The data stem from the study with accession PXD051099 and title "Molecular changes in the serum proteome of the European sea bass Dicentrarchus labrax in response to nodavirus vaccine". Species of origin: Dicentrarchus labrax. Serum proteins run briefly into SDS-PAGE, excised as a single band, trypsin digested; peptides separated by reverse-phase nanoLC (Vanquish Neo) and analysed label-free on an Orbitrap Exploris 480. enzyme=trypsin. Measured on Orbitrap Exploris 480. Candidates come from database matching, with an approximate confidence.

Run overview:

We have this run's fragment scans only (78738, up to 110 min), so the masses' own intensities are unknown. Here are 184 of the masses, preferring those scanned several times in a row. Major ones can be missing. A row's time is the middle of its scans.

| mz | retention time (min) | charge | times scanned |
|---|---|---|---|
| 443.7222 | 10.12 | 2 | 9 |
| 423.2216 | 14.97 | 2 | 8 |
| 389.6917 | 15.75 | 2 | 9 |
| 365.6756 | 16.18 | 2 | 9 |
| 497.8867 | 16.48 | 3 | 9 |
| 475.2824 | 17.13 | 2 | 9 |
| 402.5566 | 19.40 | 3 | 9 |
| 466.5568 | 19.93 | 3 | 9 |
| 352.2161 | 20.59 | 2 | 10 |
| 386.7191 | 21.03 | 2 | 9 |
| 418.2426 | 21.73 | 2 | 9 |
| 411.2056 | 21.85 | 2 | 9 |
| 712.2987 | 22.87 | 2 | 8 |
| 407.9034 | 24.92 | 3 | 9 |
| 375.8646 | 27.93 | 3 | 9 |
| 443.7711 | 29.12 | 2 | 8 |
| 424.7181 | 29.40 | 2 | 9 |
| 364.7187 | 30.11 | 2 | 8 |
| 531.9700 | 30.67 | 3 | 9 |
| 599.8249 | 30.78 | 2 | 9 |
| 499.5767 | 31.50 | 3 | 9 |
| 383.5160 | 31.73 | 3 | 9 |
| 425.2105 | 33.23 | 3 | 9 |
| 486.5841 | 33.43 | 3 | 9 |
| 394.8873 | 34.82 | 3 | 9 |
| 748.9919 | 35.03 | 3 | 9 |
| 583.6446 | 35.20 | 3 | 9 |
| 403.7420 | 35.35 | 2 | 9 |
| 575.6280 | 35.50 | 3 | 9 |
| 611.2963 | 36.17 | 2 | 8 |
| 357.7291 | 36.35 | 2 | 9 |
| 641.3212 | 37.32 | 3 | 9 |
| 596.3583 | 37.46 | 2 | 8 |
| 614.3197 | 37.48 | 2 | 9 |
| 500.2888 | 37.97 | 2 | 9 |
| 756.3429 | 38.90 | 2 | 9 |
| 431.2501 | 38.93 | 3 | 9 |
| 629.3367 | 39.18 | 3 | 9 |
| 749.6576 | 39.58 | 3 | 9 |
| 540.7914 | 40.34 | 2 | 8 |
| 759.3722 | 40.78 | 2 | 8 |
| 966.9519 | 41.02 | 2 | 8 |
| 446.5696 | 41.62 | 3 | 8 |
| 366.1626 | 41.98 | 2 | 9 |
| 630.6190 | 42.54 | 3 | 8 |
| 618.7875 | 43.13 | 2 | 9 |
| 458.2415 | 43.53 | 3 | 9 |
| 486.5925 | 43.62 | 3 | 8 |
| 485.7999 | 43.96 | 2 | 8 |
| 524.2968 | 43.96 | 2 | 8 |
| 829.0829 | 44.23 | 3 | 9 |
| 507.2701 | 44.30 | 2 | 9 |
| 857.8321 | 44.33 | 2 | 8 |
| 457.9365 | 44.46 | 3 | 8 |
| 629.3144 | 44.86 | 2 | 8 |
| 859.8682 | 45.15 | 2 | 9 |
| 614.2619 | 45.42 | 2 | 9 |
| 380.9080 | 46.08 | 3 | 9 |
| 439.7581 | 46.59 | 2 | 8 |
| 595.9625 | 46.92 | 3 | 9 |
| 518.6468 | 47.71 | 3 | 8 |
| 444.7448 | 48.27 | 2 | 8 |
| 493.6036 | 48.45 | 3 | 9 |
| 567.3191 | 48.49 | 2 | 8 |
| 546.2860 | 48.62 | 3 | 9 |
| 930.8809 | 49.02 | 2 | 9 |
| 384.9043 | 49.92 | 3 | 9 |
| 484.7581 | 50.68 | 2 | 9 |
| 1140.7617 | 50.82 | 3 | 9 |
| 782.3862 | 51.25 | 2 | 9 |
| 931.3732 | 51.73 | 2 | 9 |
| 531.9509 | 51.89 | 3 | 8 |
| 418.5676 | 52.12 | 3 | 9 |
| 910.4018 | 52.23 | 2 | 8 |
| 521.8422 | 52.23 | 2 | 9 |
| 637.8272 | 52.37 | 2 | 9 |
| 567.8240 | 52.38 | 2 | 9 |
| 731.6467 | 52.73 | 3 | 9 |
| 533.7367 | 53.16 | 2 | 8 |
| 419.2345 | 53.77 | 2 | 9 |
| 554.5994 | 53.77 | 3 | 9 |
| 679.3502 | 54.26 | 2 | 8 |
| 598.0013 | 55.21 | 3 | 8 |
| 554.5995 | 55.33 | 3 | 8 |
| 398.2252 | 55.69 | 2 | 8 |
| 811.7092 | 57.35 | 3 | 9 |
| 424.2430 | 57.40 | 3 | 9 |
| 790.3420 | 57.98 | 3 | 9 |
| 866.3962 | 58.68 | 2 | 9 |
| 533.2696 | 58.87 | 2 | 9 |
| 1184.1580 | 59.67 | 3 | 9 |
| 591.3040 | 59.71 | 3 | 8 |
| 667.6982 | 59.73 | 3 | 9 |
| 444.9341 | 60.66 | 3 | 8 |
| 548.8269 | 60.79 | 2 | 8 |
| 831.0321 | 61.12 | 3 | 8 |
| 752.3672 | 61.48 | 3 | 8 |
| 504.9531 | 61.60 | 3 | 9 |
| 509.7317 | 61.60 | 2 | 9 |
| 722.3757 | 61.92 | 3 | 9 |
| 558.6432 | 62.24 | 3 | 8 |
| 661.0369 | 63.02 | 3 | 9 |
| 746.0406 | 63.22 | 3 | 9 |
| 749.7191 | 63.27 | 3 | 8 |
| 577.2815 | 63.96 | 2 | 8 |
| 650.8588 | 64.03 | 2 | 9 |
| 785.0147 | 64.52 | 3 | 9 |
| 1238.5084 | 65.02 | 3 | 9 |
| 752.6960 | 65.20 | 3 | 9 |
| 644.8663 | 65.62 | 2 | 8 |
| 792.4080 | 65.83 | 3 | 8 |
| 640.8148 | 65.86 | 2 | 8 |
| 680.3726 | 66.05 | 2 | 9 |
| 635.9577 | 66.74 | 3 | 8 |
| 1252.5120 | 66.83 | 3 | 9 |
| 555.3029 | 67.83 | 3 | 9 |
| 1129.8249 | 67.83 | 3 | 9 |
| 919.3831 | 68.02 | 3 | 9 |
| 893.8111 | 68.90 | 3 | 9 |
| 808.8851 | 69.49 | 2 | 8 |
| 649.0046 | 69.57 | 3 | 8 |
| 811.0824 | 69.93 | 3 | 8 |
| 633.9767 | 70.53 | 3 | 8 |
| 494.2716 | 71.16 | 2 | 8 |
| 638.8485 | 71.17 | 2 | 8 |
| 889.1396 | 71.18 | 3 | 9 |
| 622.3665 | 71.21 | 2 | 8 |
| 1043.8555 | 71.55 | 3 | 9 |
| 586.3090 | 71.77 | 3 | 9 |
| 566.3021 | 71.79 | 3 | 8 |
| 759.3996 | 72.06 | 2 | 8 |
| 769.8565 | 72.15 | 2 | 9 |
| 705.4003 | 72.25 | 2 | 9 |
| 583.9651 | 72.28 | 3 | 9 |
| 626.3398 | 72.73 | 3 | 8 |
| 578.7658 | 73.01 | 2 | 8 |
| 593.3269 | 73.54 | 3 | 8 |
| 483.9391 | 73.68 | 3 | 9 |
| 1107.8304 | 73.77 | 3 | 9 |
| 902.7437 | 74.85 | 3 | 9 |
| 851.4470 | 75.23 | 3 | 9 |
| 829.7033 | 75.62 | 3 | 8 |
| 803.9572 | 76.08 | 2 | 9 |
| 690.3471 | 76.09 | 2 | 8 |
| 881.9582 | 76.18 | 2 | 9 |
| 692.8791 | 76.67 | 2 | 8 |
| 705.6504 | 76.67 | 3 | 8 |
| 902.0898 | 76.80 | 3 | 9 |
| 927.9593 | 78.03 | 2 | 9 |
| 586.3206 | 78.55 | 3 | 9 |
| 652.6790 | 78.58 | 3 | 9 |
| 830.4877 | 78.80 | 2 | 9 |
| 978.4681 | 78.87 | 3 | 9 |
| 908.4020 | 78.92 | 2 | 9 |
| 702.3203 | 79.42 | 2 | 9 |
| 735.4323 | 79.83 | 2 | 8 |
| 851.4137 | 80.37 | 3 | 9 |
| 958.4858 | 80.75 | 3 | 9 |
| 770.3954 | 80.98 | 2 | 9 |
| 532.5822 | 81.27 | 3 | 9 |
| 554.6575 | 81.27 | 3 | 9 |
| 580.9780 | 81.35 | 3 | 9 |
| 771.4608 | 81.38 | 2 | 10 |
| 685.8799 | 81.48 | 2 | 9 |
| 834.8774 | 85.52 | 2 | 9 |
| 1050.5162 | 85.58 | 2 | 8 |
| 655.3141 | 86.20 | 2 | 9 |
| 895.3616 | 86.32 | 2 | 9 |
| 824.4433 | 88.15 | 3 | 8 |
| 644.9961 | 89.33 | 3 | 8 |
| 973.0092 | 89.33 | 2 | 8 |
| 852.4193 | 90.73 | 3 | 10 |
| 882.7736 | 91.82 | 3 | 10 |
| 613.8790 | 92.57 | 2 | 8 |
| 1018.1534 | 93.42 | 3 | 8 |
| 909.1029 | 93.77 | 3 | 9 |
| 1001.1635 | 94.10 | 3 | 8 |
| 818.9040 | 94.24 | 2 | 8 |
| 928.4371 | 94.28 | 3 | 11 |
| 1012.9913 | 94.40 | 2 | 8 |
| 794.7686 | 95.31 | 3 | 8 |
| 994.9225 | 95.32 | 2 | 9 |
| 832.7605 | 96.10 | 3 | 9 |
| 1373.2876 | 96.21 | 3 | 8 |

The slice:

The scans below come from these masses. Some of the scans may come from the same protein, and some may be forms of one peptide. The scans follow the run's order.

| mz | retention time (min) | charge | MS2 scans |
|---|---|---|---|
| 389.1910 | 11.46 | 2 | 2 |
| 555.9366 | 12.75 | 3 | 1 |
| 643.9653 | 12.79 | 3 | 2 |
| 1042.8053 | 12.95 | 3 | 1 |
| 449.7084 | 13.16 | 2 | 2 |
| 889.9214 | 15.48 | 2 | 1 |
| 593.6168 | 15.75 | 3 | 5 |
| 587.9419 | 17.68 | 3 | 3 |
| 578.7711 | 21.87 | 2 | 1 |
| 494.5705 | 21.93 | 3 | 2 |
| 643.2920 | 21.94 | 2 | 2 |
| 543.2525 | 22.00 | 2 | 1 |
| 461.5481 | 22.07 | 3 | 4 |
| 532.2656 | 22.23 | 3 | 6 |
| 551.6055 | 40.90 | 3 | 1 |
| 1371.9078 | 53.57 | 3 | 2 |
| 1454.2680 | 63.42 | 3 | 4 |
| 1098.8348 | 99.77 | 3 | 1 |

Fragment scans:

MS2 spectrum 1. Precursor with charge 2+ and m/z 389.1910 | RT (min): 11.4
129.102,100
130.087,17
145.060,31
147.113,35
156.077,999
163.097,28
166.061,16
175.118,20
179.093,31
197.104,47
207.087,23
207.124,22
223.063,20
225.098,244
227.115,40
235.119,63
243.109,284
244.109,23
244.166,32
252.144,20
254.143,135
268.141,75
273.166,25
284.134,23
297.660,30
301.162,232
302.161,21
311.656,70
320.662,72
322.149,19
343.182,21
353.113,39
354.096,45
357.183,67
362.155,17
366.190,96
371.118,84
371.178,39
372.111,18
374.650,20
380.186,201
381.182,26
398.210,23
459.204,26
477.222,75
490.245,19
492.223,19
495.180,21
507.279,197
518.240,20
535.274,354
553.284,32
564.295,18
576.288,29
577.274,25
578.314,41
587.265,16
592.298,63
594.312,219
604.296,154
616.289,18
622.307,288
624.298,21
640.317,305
Plausible peptides:
1) GSRPHSH [0.90]
Fragment annotation: 145.06 = b2 | 156.08 = y1 | 207.12 = int PH-CO | 225.10 = y2-H2O | 235.12 = int PH | 243.11 = y2 | 268.14 = b5^2+ | 273.17 = a3 | 284.13 = b3-NH3 | 301.16 = b3 | 311.66 = b6^2+ | 322.15 = int PHS | 362.16 = y3-H2O | 380.19 = p-H2O^2+ | 398.21 = b4 | 477.22 = y4 | 507.28 = a5 | 535.27 = b5 | 594.31 = a6 | 604.30 = b6-H2O | 622.31 = b6

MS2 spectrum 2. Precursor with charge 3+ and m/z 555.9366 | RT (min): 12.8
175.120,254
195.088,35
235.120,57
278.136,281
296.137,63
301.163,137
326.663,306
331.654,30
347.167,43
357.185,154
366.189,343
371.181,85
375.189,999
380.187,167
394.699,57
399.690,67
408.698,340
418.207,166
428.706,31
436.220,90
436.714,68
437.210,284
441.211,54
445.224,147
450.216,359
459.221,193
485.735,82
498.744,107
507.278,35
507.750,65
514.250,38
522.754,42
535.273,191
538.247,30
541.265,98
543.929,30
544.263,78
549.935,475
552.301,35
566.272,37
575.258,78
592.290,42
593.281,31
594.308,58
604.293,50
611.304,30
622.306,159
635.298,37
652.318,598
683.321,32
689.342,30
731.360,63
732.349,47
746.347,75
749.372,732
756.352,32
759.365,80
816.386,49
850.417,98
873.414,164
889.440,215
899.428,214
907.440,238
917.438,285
Relative to scan 1, the neutral mass is about 888.42 Da heavier. Shared peaks include that scan's b3, b5 and b6.
Plausible peptides:
1) GSRPHSHGTPPHAGDR [0.99]
Fragment annotation: 175.12 = y1 | 195.09 = int HG | 235.12 = int PH | 278.14 = y5^2+ | 296.14 = int HGT | 301.16 = b3 | 326.66 = y6^2+ | 347.17 = y3 | 371.18 = b7-H2O^2+ | 375.19 = y7^2+ | 380.19 = b7^2+ | 399.69 = b8-H2O^2+ | 408.70 = b8^2+ | 418.21 = y4 | 450.22 = b9-H2O^2+ | 459.22 = b9^2+ | 498.74 = b10-H2O^2+ | 507.28 = a5 | 507.75 = b10^2+ | 522.75 = y10^2+ | 535.27 = b5 | 549.94 = p-H2O^3+ | 566.27 = y11^2+ | 575.26 = int PPHAGD | 594.31 = a6 | 604.29 = b6-H2O | 622.31 = b6 | 652.32 = y6 | 683.32 = y13^2+ | 731.36 = y7-H2O | 732.35 = y7-NH3 | 746.35 = b15^2+ | 749.37 = y7 | 759.37 = b7 | 816.39 = b8 | 850.42 = y8 | 889.44 = a9 | 899.43 = b9-H2O | 907.44 = y9 | 917.44 = b9

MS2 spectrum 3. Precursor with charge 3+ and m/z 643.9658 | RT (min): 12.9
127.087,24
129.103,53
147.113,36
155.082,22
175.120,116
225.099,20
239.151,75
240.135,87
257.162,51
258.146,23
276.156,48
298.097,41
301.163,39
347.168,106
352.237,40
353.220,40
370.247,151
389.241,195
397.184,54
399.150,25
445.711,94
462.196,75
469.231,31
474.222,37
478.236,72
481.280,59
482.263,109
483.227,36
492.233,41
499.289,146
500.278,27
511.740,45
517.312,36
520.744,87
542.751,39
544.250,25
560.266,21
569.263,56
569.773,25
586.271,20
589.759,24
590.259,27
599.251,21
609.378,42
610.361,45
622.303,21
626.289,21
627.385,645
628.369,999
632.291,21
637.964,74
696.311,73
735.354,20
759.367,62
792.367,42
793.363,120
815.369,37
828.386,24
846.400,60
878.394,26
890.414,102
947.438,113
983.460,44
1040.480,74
Plausible peptides:
1) GSRPHSHSHGPPPHN(deam)GDR [0.99]
Fragment annotation: 175.12 = y1 | 301.16 = b3 | 347.17 = y3 | 397.18 = y7^2+ | 445.71 = y8^2+ | 462.20 = y4 | 474.22 = y9^2+ | 483.23 = b9-H2O^2+ | 492.23 = b9^2+ | 511.74 = b10-H2O^2+ | 520.74 = b10^2+ | 542.75 = y10^2+ | 544.25 = int PPPHN(deam) | 560.27 = b11-H2O^2+ | 586.27 = y11^2+ | 599.25 = y5 | 622.30 = b6 | 637.96 = p-H2O^3+ | 696.31 = y6 | 759.37 = b7 | 792.37 = b15^2+ | 793.36 = y7 | 815.37 = y15^2+ | 828.39 = b8-H2O | 846.40 = b8 | 878.39 = b17^2+ | 890.41 = y8 | 947.44 = y9 | 983.46 = b9 | 1040.48 = b10

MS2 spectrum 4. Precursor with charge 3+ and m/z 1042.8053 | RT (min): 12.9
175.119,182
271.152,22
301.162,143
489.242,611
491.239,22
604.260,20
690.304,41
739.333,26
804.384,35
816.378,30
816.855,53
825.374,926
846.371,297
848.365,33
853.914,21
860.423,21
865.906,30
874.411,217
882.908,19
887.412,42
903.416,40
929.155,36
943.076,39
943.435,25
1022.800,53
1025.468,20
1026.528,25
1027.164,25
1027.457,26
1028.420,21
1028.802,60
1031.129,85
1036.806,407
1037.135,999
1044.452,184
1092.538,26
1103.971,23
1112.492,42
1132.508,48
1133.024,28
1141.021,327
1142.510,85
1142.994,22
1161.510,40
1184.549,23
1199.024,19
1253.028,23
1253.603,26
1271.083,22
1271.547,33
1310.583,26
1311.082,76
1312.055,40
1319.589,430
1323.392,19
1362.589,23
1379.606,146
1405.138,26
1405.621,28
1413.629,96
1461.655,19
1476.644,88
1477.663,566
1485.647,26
Plausible peptides:
1) GSRPHSHGSPPHAGDGGRPPHSDNQDGQER [0.90]
Fragment annotation: 175.12 = y1 | 271.15 = int GGR | 301.16 = b3 | 489.24 = y4 | 604.26 = y5 | 690.30 = y12^2+ | 739.33 = b15^2+ | 816.38 = b8 | 816.86 = y15-NH3^2+ | 825.37 = y15^2+ | 846.37 = y7 | 865.91 = b18-NH3^2+ | 874.41 = b18^2+ | 903.42 = b9 | 1036.81 = p-H2O^3+ | 1037.14 = p-NH3^3+ | 1103.97 = y21-NH3^2+ | 1112.49 = y21^2+ | 1132.51 = b23-NH3^2+ | 1141.02 = b23^2+ | 1310.58 = b26-H2O^2+ | 1311.08 = b26-NH3^2+ | 1319.59 = b26^2+ | 1379.61 = y12 | 1413.63 = y27^2+ | 1476.64 = b29^2+ | 1477.66 = b15

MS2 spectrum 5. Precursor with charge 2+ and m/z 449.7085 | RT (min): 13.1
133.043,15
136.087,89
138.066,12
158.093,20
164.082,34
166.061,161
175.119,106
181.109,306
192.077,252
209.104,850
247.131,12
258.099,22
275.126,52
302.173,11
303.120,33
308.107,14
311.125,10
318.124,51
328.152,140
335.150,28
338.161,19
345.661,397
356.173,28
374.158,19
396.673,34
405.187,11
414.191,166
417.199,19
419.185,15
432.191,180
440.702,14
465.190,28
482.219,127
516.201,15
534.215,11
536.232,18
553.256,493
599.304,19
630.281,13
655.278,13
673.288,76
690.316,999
Plausible peptides:
1) AHHAFC(cam)R [0.99]
Fragment annotation: 133.04 = Imm-C(cam) | 158.09 = y1-NH3 | 175.12 = y1 | 181.11 = a2 | 209.10 = b2 | 247.13 = int HH-CO | 275.13 = int HH | 308.11 = int FC(cam) | 318.12 = y2-NH3 | 328.15 = b3-H2O | 335.15 = y2 | 345.66 = y5^2+ | 356.17 = int HAF | 414.19 = y6^2+ | 417.20 = b4 | 440.70 = p-H2O^2+ | 465.19 = y3-NH3 | 482.22 = y3 | 516.20 = int HAFC(cam) | 536.23 = y4-NH3 | 553.26 = y4 | 673.29 = y5-NH3 | 690.32 = y5

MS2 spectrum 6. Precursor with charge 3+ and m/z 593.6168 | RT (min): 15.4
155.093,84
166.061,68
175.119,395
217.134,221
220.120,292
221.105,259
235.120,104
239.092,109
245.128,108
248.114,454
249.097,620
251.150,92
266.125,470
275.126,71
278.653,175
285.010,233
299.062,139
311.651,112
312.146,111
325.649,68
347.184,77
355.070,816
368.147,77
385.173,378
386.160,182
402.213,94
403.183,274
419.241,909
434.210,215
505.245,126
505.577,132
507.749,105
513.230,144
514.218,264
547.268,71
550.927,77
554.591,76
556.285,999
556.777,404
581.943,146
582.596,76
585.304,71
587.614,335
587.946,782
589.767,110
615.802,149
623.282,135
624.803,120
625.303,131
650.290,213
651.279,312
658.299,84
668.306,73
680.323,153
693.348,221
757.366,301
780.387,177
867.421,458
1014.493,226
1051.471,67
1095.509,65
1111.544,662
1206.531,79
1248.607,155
Plausible peptides:
1) QHHQHPFSSHHPFR [0.99]
Fragment annotation: 175.12 = y1 | 217.13 = int PF-CO | 235.12 = int HP | 245.13 = int PF | 248.11 = b2-H2O | 249.10 = b2-NH3 | 266.13 = b2 | 275.13 = int HH | 278.65 = y4^2+ | 325.65 = b5-H2O^2+ | 347.18 = y5^2+ | 385.17 = b3-H2O | 386.16 = b3-NH3 | 402.21 = y3-NH3 | 403.18 = b3 | 419.24 = y3 | 434.21 = y7^2+ | 505.25 = y12^3+ | 505.58 = y12^3+ iso1 | 507.75 = y8^2+ | 513.23 = b4-H2O | 514.22 = b4-NH3 | 547.27 = y9-H2O^2+ | 550.93 = y13^3+ | 556.29 = y9^2+ | 587.61 = p-H2O^3+ | 587.95 = p-NH3^3+ | 615.80 = y10-H2O^2+ | 624.80 = y10^2+ | 625.30 = y10^2+ iso1 | 650.29 = b5-H2O | 651.28 = b5-NH3 | 668.31 = b5 | 680.32 = y11-NH3^2+ | 693.35 = y5 | 757.37 = y12^2+ | 780.39 = y6 | 867.42 = y7 | 1014.49 = y8 | 1111.54 = y9 | 1206.53 = b10-NH3 | 1248.61 = y10

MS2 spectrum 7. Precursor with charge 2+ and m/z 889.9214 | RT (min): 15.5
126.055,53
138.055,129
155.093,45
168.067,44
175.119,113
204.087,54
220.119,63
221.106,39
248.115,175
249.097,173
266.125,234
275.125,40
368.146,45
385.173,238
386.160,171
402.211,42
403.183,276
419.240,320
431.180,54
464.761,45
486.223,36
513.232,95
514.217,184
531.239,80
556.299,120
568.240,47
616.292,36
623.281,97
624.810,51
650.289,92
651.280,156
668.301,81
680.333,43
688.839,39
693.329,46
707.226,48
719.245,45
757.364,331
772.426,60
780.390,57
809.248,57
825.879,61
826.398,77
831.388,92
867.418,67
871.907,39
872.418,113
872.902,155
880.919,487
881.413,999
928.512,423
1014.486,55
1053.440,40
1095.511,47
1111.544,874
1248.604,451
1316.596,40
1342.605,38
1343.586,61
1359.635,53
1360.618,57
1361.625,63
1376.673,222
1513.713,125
The same neutral mass as scan 6, at another charge and at about the same time. The peaks in common include scan 6's y3, y6, y7, y8, y9, y10, y10^2+ and y12^2+.
Plausible peptides:
1) QHHQHPFSSHHPFR [0.99]
Fragment annotation: 175.12 = y1 | 248.12 = b2-H2O | 249.10 = b2-NH3 | 266.13 = b2 | 275.13 = int HH | 385.17 = b3-H2O | 386.16 = b3-NH3 | 402.21 = y3-NH3 | 403.18 = b3 | 419.24 = y3 | 513.23 = b4-H2O | 514.22 = b4-NH3 | 531.24 = b4 | 556.30 = y4 | 616.29 = y10-NH3^2+ | 624.81 = y10^2+ | 650.29 = b5-H2O | 651.28 = b5-NH3 | 668.30 = b5 | 688.84 = y11^2+ | 757.36 = y12^2+ | 780.39 = y6 | 867.42 = y7 | 880.92 = p-H2O^2+ | 881.41 = p-NH3^2+ | 1014.49 = y8 | 1111.54 = y9 | 1248.60 = y10 | 1342.61 = b11-H2O | 1343.59 = b11-NH3 | 1359.64 = y11-NH3 | 1360.62 = b11 | 1361.63 = b11 iso1 | 1376.67 = y11 | 1513.71 = y12

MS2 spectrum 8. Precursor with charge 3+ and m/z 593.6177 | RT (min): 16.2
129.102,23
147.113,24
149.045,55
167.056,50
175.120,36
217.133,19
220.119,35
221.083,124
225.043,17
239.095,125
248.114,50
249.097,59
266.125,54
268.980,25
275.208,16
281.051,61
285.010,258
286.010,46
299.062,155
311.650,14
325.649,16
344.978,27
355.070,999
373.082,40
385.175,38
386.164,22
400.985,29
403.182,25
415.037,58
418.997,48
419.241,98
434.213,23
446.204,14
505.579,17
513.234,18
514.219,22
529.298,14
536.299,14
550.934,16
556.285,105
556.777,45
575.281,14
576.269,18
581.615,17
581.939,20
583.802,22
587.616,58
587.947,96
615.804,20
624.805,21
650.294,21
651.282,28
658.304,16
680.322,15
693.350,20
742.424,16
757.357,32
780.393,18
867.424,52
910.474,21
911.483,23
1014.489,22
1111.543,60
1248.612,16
Same precursor as scan 6. Recurring here: scan 6's y7^2+, y8, y9, y9^2+, y10, y10^2+, y12^2+ and y13^3+.
Plausible peptides:
1) QHHQHPFSSHHPFR [0.99]
Fragment annotation: 175.12 = y1 | 248.11 = b2-H2O | 249.10 = b2-NH3 | 266.13 = b2 | 325.65 = b5-H2O^2+ | 385.18 = b3-H2O | 386.16 = b3-NH3 | 403.18 = b3 | 419.24 = y3 | 434.21 = y7^2+ | 513.23 = b4-H2O | 514.22 = b4-NH3 | 550.93 = y13^3+ | 556.29 = y9^2+ | 587.62 = p-H2O^3+ | 587.95 = p-NH3^3+ | 615.80 = y10-H2O^2+ | 624.81 = y10^2+ | 650.29 = b5-H2O | 651.28 = b5-NH3 | 680.32 = y11-NH3^2+ | 693.35 = y5 | 757.36 = y12^2+ | 780.39 = y6 | 867.42 = y7 | 1014.49 = y8 | 1111.54 = y9 | 1248.61 = y10

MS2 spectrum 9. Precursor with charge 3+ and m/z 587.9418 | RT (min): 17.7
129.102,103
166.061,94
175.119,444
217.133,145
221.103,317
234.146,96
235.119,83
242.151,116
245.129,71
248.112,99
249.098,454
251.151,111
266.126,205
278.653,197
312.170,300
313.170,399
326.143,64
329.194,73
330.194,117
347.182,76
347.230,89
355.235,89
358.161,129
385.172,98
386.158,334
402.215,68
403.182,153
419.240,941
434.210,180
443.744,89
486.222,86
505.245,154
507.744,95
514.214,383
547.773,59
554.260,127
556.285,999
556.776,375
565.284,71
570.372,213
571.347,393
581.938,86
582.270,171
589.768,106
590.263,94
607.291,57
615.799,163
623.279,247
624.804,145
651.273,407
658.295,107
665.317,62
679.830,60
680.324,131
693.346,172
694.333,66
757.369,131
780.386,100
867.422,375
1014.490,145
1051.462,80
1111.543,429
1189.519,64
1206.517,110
Relative to scan 7, the neutral mass is about 17.02 Da lighter. Shared peaks include that scan's y1, y3, y6, y7, y8, y9, y10^2+ and y12^2+. Shifted by that mass: that scan's b2 to 249.10, b3 to 386.16, b4 to 514.21, b5 to 651.27.
Plausible peptides:
1) (pyro)-QHHQHPFSSHHPFR [0.99]
Fragment annotation: 175.12 = y1 | 217.13 = int PF-CO | 221.10 = a2 | 235.12 = int HP | 245.13 = int PF | 249.10 = b2 | 266.13 = int HQ | 278.65 = y4^2+ | 326.14 = b5^2+ | 347.18 = y5^2+ | 358.16 = a3 | 386.16 = b3 | 402.22 = y3-NH3 | 403.18 = int HHQ | 419.24 = y3 | 434.21 = y7^2+ | 486.22 = a4 | 505.25 = y12^3+ | 507.74 = y8^2+ | 514.21 = b4 | 581.94 = p-H2O^3+ | 582.27 = p-NH3^3+ | 615.80 = y10-H2O^2+ | 623.28 = a5 | 624.80 = y10^2+ | 651.27 = b5 | 679.83 = y11-H2O^2+ | 680.32 = y11-NH3^2+ | 757.37 = y12^2+ | 780.39 = y6 | 867.42 = y7 | 1014.49 = y8 | 1111.54 = y9 | 1206.52 = b10

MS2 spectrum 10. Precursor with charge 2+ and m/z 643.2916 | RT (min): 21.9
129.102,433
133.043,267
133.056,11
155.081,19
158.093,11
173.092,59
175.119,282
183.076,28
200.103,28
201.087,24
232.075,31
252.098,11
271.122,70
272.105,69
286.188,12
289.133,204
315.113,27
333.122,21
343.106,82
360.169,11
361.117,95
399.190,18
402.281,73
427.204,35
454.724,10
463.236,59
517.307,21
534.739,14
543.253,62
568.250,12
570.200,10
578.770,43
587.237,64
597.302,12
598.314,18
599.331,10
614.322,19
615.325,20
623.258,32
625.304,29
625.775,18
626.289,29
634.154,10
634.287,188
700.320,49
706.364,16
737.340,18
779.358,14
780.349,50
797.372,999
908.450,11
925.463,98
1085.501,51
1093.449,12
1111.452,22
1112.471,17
Plausible peptides:
1) EAC(cam)KPLC(cam)HDR [0.99]
Fragment annotation: 133.04 = Imm-C(cam) | 158.09 = y1-NH3 | 173.09 = a2 | 175.12 = y1 | 183.08 = b2-H2O | 201.09 = b2 | 232.08 = int AC(cam) | 289.13 = int C(cam)K | 333.12 = a3 | 343.11 = b3-H2O | 360.17 = int AC(cam)K | 361.12 = b3 | 399.19 = y6^2+ | 427.20 = y3 | 454.72 = y7-NH3^2+ | 463.24 = y7^2+ | 534.74 = y8-NH3^2+ | 543.25 = y8^2+ | 568.25 = b5-H2O | 578.77 = y9^2+ | 587.24 = y4 | 623.26 = int PLC(cam)HD | 634.29 = p-H2O^2+ | 700.32 = y5 | 779.36 = y6-H2O | 780.35 = y6-NH3 | 797.37 = y6 | 925.46 = y7 | 1085.50 = y8 | 1093.45 = b9-H2O

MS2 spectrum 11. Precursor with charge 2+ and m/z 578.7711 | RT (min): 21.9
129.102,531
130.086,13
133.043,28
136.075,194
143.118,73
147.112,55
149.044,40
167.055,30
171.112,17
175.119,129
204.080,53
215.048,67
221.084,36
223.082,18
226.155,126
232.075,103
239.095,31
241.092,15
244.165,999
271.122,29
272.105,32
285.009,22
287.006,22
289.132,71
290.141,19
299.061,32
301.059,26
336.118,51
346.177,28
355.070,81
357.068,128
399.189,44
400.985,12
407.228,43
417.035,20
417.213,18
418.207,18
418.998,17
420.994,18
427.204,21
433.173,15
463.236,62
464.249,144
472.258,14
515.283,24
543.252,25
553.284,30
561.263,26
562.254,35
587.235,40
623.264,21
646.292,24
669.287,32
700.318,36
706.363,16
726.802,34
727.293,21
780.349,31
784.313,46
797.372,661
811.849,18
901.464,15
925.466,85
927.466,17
Compared with scan 10, this peptide measures about 129.04 Da lighter. Shared peaks include scan 10's y3, y4, y5, y6, y6^2+, y7, y7^2+ and y8^2+. Moved by the same mass: that scan's b3 to 232.08 (b2 here).
Plausible peptides:
1) AC(cam)KPLC(cam)HDR [0.99]
Fragment annotation: 133.04 = Imm-C(cam) | 175.12 = y1 | 204.08 = a2 | 232.08 = b2 | 399.19 = y6^2+ | 427.20 = y3 | 463.24 = y7^2+ | 543.25 = y8^2+ | 553.28 = b5-NH3 | 587.24 = y4 | 623.26 = int PLC(cam)HD | 700.32 = y5 | 780.35 = y6-NH3 | 797.37 = y6 | 925.47 = y7

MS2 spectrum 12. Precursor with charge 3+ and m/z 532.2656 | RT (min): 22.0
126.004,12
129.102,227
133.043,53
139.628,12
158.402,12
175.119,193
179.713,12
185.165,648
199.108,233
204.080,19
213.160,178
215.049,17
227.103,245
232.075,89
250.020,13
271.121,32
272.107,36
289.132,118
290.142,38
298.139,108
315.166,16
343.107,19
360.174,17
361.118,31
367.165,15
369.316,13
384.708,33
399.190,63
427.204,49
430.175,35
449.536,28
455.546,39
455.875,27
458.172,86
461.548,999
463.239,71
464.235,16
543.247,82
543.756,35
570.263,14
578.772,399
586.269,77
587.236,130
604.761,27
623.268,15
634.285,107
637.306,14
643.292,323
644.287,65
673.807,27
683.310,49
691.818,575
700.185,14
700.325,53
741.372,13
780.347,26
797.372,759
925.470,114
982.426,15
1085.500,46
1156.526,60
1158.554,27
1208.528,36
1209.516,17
Against scan 10, this peptide measures about 309.21 Da heavier. Shared peaks include that scan's y5, y6, y6^2+, y7, y7^2+, y8, y8^2+ and y9^2+.
Plausible peptides:
1) IVPEAC(cam)KPLC(cam)HDR [0.99]
Fragment annotation: 133.04 = Imm-C(cam) | 175.12 = y1 | 185.17 = a2 | 199.11 = int PE-CO | 204.08 = int AC(cam)-CO | 213.16 = b2 | 227.10 = int PE | 232.08 = int AC(cam) | 289.13 = int C(cam)K | 298.14 = int PEA | 343.11 = int EAC(cam)-H2O | 361.12 = int EAC(cam) | 399.19 = y6^2+ | 427.20 = y3 | 458.17 = int PEAC(cam) | 461.55 = y11^3+ | 463.24 = y7^2+ | 543.25 = y8^2+ | 570.26 = y9-NH3^2+ | 578.77 = y9^2+ | 586.27 = int PEAC(cam)K | 587.24 = y4 | 634.29 = y10-H2O^2+ | 643.29 = y10^2+ | 683.31 = y11-NH3^2+ | 691.82 = y11^2+ | 700.33 = y5 | 780.35 = y6-NH3 | 797.37 = y6 | 925.47 = y7 | 1085.50 = y8 | 1156.53 = y9

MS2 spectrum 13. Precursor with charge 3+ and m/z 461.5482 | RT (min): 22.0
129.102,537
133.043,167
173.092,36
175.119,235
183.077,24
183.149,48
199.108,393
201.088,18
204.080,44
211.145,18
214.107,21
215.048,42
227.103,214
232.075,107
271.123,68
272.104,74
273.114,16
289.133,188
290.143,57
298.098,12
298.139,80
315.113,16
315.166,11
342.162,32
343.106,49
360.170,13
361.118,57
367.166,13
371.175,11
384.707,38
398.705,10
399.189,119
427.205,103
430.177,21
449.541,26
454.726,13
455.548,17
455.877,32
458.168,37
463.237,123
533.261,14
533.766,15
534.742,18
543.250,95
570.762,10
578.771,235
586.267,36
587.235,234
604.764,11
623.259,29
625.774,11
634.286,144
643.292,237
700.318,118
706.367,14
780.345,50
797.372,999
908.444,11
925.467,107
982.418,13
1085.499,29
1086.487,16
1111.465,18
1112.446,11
Relative to scan 10, this peptide measures about 97.05 Da heavier. Shared peaks include that scan's y5, y6, y6^2+, y7, y7^2+, y8, y8^2+ and y9^2+. Shifted by that mass: that scan's b2 to 298.14 (b3 here), b3 to 458.17 (b4 here).
Plausible peptides:
1) PEAC(cam)KPLC(cam)HDR [0.99]
Fragment annotation: 133.04 = Imm-C(cam) | 173.09 = int EA-CO | 175.12 = y1 | 183.08 = int EA-H2O | 183.15 = int PL-CO | 199.11 = a2 | 201.09 = int EA | 204.08 = int AC(cam)-CO | 211.15 = int PL | 214.11 = y3^2+ | 227.10 = b2 | 232.08 = int AC(cam) | 289.13 = int C(cam)K | 290.14 = y2 | 298.10 = int C(cam)H | 298.14 = b3 | 342.16 = b6^2+ | 343.11 = int EAC(cam)-H2O | 360.17 = int AC(cam)K | 361.12 = int EAC(cam) | 371.18 = int PLC(cam) | 398.71 = b7^2+ | 399.19 = y6^2+ | 427.21 = y3 | 430.18 = a4 | 454.73 = y7-NH3^2+ | 455.55 = p-H2O^3+ | 455.88 = p-NH3^3+ | 458.17 = b4 | 463.24 = y7^2+ | 534.74 = y8-NH3^2+ | 543.25 = y8^2+ | 578.77 = y9^2+ | 586.27 = b5 | 587.24 = y4 | 604.76 = b10^2+ | 623.26 = int PLC(cam)HD | 634.29 = y10-H2O^2+ | 643.29 = y10^2+ | 700.32 = y5 | 780.35 = y6-NH3 | 797.37 = y6 | 908.44 = y7-NH3 | 925.47 = y7 | 1085.50 = y8

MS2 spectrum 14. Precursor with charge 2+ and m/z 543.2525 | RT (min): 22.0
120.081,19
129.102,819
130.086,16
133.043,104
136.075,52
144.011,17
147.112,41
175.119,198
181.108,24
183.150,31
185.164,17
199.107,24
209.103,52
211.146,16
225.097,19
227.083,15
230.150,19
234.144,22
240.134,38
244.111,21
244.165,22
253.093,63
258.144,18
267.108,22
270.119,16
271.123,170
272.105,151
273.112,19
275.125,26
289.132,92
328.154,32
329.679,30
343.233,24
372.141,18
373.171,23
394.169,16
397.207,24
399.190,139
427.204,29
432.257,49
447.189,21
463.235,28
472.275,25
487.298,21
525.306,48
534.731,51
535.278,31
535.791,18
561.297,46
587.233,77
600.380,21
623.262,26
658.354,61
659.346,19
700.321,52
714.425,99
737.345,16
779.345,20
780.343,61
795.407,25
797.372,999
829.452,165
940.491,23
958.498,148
Compared with scan 11, this peptide measures about 71.04 Da lighter. Recurring here: that scan's y1, y3, y4, y5, y6, y6^2+ and y7^2+.
Plausible peptides:
1) C(cam)KPLC(cam)HDR [0.99]
Fragment annotation: 133.04 = a1 | 175.12 = y1 | 183.15 = int PL-CO | 211.15 = int PL | 225.10 = int HD-CO | 253.09 = int HD | 271.12 = b2-H2O | 272.11 = b2-NH3 | 289.13 = b2 | 399.19 = y6^2+ | 427.20 = y3 | 447.19 = b7-H2O^2+ | 463.24 = y7^2+ | 587.23 = y4 | 623.26 = int PLC(cam)HD | 700.32 = y5 | 780.34 = y6-NH3 | 797.37 = y6

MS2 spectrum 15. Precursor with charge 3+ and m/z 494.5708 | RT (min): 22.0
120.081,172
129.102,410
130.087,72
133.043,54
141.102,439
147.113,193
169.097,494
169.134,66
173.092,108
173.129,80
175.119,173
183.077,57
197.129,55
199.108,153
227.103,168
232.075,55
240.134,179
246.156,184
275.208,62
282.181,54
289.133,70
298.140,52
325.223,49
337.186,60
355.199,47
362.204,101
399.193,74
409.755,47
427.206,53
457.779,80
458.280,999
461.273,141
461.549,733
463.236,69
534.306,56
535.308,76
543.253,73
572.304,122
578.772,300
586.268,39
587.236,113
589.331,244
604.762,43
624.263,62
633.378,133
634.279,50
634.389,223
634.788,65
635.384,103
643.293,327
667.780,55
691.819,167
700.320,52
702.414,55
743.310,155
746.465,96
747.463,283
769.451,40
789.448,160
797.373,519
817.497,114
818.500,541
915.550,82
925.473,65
Relative to scan 13, the neutral mass is about 99.07 Da heavier. Recurring here: that scan's y5, y6, y6^2+, y7, y7^2+, y8^2+, y9^2+ and y10^2+.
Plausible peptides:
1) VPEAC(cam)KPLC(cam)HDR [0.99]
Fragment annotation: 133.04 = Imm-C(cam) | 169.13 = a2 | 175.12 = y1 | 197.13 = b2 | 298.14 = int PEA | 399.19 = y6^2+ | 427.21 = y3 | 461.55 = y11^3+ | 463.24 = y7^2+ | 543.25 = y8^2+ | 578.77 = y9^2+ | 586.27 = int PEAC(cam)K | 587.24 = y4 | 643.29 = y10^2+ | 691.82 = y11^2+ | 700.32 = y5 | 797.37 = y6 | 925.47 = y7

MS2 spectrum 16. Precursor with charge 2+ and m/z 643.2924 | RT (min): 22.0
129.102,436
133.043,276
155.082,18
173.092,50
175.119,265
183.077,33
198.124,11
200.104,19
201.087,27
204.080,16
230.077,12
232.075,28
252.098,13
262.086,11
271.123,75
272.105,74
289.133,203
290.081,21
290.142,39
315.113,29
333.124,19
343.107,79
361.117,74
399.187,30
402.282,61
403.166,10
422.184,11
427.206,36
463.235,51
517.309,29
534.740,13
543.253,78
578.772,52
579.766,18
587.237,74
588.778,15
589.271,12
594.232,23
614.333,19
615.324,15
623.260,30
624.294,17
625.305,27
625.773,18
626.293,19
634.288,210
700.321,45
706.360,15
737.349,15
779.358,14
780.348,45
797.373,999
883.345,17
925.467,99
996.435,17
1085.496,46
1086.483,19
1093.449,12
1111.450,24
The same precursor as scan 10 and at about the same time. Shared peaks include that scan's y5, y6, y6^2+, y7, y7^2+, y8, y8^2+ and y9^2+.
Plausible peptides:
1) EAC(cam)KPLC(cam)HDR [0.99]
Fragment annotation: 133.04 = Imm-C(cam) | 173.09 = a2 | 175.12 = y1 | 183.08 = b2-H2O | 201.09 = b2 | 204.08 = int AC(cam)-CO | 232.08 = int AC(cam) | 289.13 = int C(cam)K | 290.14 = y2 | 333.12 = a3 | 343.11 = b3-H2O | 361.12 = b3 | 399.19 = y6^2+ | 427.21 = y3 | 463.24 = y7^2+ | 534.74 = y8-NH3^2+ | 543.25 = y8^2+ | 578.77 = y9^2+ | 587.24 = y4 | 623.26 = int PLC(cam)HD | 634.29 = p-H2O^2+ | 700.32 = y5 | 779.36 = y6-H2O | 780.35 = y6-NH3 | 797.37 = y6 | 925.47 = y7 | 996.44 = b8 | 1085.50 = y8 | 1093.45 = b9-H2O

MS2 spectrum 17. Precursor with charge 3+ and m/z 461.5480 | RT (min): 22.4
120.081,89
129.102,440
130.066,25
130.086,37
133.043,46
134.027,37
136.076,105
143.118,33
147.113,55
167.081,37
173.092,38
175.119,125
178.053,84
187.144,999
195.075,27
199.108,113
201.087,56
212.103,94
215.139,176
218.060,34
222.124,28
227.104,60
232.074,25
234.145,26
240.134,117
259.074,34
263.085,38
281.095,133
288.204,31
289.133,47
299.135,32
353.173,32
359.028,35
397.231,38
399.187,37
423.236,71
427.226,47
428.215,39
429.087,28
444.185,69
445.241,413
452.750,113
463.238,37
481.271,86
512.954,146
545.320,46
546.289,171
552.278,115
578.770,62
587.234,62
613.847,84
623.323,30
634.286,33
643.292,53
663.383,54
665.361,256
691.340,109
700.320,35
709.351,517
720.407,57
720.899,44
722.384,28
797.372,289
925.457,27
Same precursor as scan 13 and at about the same time. Shared peaks include scan 13's y4, y5, y6, y6^2+, y7, y7^2+, y9^2+ and y10^2+.
Plausible peptides:
1) PEAC(cam)KPLC(cam)HDR [0.90]
Fragment annotation: 133.04 = Imm-C(cam) | 175.12 = y1 | 199.11 = a2 | 227.10 = b2 | 399.19 = y6^2+ | 463.24 = y7^2+ | 578.77 = y9^2+ | 587.23 = y4 | 634.29 = y10-H2O^2+ | 643.29 = y10^2+ | 700.32 = y5 | 797.37 = y6 | 925.46 = y7

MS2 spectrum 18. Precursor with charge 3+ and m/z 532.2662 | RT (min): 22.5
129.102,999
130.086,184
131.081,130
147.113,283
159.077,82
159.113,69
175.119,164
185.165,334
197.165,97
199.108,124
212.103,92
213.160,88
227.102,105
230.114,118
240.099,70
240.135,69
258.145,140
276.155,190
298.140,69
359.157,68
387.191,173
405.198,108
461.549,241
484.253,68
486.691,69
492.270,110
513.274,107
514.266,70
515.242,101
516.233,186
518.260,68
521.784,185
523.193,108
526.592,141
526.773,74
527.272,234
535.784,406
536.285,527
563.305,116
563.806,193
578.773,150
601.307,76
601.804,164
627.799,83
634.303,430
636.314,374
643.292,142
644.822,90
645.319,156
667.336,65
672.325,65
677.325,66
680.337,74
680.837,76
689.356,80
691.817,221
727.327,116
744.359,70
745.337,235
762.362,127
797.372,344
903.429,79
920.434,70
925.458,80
Same precursor as scan 12. Recurring here: that scan's b2, y1, y6, y7, y9^2+, y10^2+, y11^2+ and y11^3+.
Plausible peptides:
1) IVPEAC(cam)KPLC(cam)HDR [0.99]
Fragment annotation: 175.12 = y1 | 185.17 = a2 | 213.16 = b2 | 461.55 = y11^3+ | 526.59 = p-NH3^3+ | 578.77 = y9^2+ | 643.29 = y10^2+ | 691.82 = y11^2+ | 797.37 = y6 | 925.46 = y7

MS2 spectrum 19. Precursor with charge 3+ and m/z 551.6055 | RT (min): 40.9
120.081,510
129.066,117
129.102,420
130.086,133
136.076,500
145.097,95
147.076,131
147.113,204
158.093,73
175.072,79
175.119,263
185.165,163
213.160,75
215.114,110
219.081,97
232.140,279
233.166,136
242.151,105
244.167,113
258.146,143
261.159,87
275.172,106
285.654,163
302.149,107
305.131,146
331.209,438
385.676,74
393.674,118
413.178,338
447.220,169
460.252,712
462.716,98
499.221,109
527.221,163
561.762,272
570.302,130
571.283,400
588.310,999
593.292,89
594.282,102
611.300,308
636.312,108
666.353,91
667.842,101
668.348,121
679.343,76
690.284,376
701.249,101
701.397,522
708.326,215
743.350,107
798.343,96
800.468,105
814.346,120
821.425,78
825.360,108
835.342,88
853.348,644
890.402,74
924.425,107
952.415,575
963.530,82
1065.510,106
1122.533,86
Plausible peptides:
1) SSNTHYYVLQEVGR [0.99]
Fragment annotation: 136.08 = Imm-Y | 147.08 = a2 | 158.09 = y1-NH3 | 175.07 = b2 | 175.12 = y1 | 185.17 = int VL-CO | 213.16 = int VL | 215.11 = y2-NH3 | 232.14 = y2 | 242.15 = int LQ | 285.65 = y5-H2O^2+ | 331.21 = y3 | 460.25 = y4 | 527.22 = b5 | 570.30 = y5-H2O | 571.28 = y5-NH3 | 588.31 = y5 | 690.28 = b6 | 701.40 = y6 | 800.47 = y7 | 835.34 = b7-H2O | 853.35 = b7 | 924.43 = a8 | 952.42 = b8 | 963.53 = y8 | 1065.51 = b9

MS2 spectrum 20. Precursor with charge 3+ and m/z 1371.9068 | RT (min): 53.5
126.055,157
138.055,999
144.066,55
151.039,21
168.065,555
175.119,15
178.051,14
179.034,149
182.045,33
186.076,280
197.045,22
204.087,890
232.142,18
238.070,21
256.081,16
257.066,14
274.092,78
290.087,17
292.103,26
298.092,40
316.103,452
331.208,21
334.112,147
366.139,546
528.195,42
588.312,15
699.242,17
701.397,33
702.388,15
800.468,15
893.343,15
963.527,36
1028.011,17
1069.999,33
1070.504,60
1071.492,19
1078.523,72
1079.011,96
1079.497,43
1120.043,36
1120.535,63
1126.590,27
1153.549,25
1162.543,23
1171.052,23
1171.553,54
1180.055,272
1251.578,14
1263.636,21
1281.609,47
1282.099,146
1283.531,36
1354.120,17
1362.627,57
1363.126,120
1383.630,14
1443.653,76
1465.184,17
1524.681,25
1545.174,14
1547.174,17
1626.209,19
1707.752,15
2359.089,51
Plausible peptides:
1) FNQNSSNTHYYVLQEVGR plus an N-glycan near 1956 Da; its composition is open, taking the precursor as the M+2 isotope peak [0.90]
Fragment annotation: 138.06 = oxonium HexNAc fragment | 144.07 = oxonium HexNAc fragment | 168.07 = oxonium HexNAc-2H2O | 175.12 = y1 | 186.08 = oxonium HexNAc-H2O | 204.09 = oxonium HexNAc | 232.14 = y2 | 331.21 = y3 | 366.14 = oxonium HexHexNAc | 528.20 = oxonium Hex2HexNAc | 588.31 = y5 | 701.40 = y6 | 800.47 = y7 | 963.53 = y8 | 1078.52 = Y0^2+ | 1126.59 = y9 | 1180.06 = Y1^2+ | 1263.64 = y10 | 1281.61 = Y2^2+ | 1362.63 = Y3^2+ | 1363.13 = Y3^2+ iso1 | 1443.65 = Y4^2+ | 1524.68 = Y5^2+ | 2359.09 = Y1

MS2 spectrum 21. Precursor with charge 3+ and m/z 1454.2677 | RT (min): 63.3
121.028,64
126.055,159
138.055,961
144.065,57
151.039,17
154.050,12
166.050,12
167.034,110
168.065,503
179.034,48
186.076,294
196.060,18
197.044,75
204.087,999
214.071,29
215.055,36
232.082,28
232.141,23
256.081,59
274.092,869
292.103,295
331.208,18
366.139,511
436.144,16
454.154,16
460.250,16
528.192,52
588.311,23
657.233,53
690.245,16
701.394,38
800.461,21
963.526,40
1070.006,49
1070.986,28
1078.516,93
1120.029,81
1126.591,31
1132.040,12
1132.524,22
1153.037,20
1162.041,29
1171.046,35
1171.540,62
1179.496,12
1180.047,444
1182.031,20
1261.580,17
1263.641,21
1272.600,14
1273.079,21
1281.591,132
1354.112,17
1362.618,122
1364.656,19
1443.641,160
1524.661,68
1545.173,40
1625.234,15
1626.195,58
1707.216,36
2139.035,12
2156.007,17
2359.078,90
Plausible peptides:
1) FNQN(HexNAc4Hex5NeuAc2)SSNTHYYVLQEVGR [0.90]
Fragment annotation: 138.06 = oxonium HexNAc fragment | 144.07 = oxonium HexNAc fragment | 168.07 = oxonium HexNAc-2H2O | 186.08 = oxonium HexNAc-H2O | 204.09 = oxonium HexNAc | 232.14 = y2 | 274.09 = oxonium NeuAc-H2O | 292.10 = oxonium NeuAc | 331.21 = y3 | 366.14 = oxonium HexHexNAc | 460.25 = y4 | 528.19 = oxonium Hex2HexNAc | 588.31 = y5 | 657.23 = oxonium HexHexNAcNeuAc | 701.39 = y6 | 800.46 = y7 | 963.53 = y8 | 1078.52 = Y0^2+ | 1126.59 = y9 | 1180.05 = Y1^2+ | 1263.64 = y10 | 1281.59 = Y2^2+ | 1362.62 = Y3^2+ | 1443.64 = Y4^2+ | 1524.66 = Y5^2+ | 2156.01 = Y0 | 2359.08 = Y1

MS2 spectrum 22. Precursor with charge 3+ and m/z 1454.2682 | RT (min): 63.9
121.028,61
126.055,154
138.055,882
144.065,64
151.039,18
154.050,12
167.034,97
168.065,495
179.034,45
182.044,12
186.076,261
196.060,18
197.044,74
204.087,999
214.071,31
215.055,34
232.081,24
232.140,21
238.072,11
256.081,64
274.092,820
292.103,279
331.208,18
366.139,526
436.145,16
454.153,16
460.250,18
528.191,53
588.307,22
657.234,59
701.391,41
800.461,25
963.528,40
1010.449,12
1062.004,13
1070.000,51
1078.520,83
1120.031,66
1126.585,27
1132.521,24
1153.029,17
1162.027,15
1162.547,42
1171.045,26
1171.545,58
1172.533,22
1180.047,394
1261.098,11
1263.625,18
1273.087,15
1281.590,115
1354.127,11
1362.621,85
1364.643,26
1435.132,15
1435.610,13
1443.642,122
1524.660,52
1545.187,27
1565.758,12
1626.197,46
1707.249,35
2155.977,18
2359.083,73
Plausible peptides:
1) FNQN(HexNAc4Hex5NeuAc2)SSNTHYYVLQEVGR [0.90]
Fragment annotation: 138.06 = oxonium HexNAc fragment | 144.07 = oxonium HexNAc fragment | 168.07 = oxonium HexNAc-2H2O | 186.08 = oxonium HexNAc-H2O | 204.09 = oxonium HexNAc | 232.14 = y2 | 274.09 = oxonium NeuAc-H2O | 292.10 = oxonium NeuAc | 331.21 = y3 | 366.14 = oxonium HexHexNAc | 460.25 = y4 | 528.19 = oxonium Hex2HexNAc | 588.31 = y5 | 657.23 = oxonium HexHexNAcNeuAc | 701.39 = y6 | 800.46 = y7 | 963.53 = y8 | 1078.52 = Y0^2+ | 1126.59 = y9 | 1180.05 = Y1^2+ | 1281.59 = Y2^2+ | 1362.62 = Y3^2+ | 1443.64 = Y4^2+ | 1524.66 = Y5^2+ | 1565.76 = y13 | 2359.08 = Y1

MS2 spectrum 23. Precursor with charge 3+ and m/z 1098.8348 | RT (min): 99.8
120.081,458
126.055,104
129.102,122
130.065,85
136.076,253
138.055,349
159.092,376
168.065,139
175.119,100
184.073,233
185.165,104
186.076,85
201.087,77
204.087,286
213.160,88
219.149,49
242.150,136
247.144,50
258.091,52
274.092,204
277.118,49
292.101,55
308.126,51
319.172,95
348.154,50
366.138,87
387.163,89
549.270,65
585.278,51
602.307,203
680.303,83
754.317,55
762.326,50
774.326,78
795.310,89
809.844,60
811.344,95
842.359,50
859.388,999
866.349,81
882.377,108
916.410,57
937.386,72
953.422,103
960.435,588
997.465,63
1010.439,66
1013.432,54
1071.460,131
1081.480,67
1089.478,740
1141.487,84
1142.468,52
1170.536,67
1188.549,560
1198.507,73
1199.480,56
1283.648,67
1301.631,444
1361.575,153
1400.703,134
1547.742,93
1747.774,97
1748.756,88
Plausible peptides:
1) IQSGYMMAAGMGYWAEFVLVETPC(cam)PWGSR [0.99]
Fragment annotation: 120.08 = Imm-F | 136.08 = Imm-Y | 159.09 = Imm-W | 175.12 = y1 | 185.17 = int VL-CO | 201.09 = int AE | 213.16 = int VL | 219.15 = int FV-CO | 242.15 = b2 | 247.14 = int FV | 258.09 = int PC(cam) | 277.12 = int EF | 308.13 = int SGY | 319.17 = y3 | 348.15 = int AEF | 549.27 = b5 | 585.28 = y5-NH3 | 602.31 = y5 | 680.30 = b6 | 762.33 = y6 | 811.34 = b7 | 842.36 = y7-NH3 | 859.39 = y7 | 882.38 = b8 | 953.42 = b9 | 960.44 = y8 | 1010.44 = b10 | 1071.46 = y9-H2O | 1089.48 = y9 | 1141.49 = b11 | 1170.54 = y10-H2O | 1188.55 = y10 | 1198.51 = b12 | 1301.63 = y11 | 1361.58 = b13 | 1400.70 = y12

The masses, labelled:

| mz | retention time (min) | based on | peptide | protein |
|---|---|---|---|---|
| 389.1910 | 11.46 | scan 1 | GSRPHSH | ahsg1 |
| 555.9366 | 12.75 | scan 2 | GSRPHSHGTPPHAGDR | ahsg1 |
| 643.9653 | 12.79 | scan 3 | GSRPHSHSHGPPPHN(deam)GDR | ahsg1 |
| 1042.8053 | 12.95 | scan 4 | GSRPHSHGSPPHAGDGGRPPHSDNQDGQER | ahsg1 |
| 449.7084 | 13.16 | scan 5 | AHHAFC(cam)R | ahsg1 |
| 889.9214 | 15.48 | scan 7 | QHHQHPFSSHHPFR | ahsg1 |
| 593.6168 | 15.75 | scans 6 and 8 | QHHQHPFSSHHPFR | ahsg1 |
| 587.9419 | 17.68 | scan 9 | (pyro)-QHHQHPFSSHHPFR | ahsg1 |
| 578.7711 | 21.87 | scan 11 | AC(cam)KPLC(cam)HDR | ahsg1 |
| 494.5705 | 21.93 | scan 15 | VPEAC(cam)KPLC(cam)HDR | ahsg1 |
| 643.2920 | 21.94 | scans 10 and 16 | EAC(cam)KPLC(cam)HDR | ahsg1 |
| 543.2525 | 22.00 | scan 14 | C(cam)KPLC(cam)HDR | ahsg1 |
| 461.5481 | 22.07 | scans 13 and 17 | PEAC(cam)KPLC(cam)HDR | ahsg1 |
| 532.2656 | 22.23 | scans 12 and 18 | IVPEAC(cam)KPLC(cam)HDR | ahsg1 |
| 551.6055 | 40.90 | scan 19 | SSNTHYYVLQEVGR | ahsg1 |
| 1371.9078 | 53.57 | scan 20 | FNQNSSNTHYYVLQEVGR, glycosylated (about 1956 Da of glycan, composition uncertain), taking the precursor as the M+2 isotope peak | ahsg1 |
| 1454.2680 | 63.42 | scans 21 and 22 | FNQN(HexNAc4Hex5NeuAc2)SSNTHYYVLQEVGR | ahsg1 |
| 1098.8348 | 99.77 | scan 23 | IQSGYMMAAGMGYWAEFVLVETPC(cam)PWGSR | ahsg1 |

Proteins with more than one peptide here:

- Scans 1, 2, 3, 4, 5, 6, 7, 8, 9, 10, 11, 12, 13, 14, 15, 16, 17, 18, 19, 20, 21, 22 and 23: 15 peptides of Cystatin fetuin-A-type domain-containing protein (ahsg1, A0A8P4FWC9). These scans cover residues 163-229 and 278-355 of its 391 residues.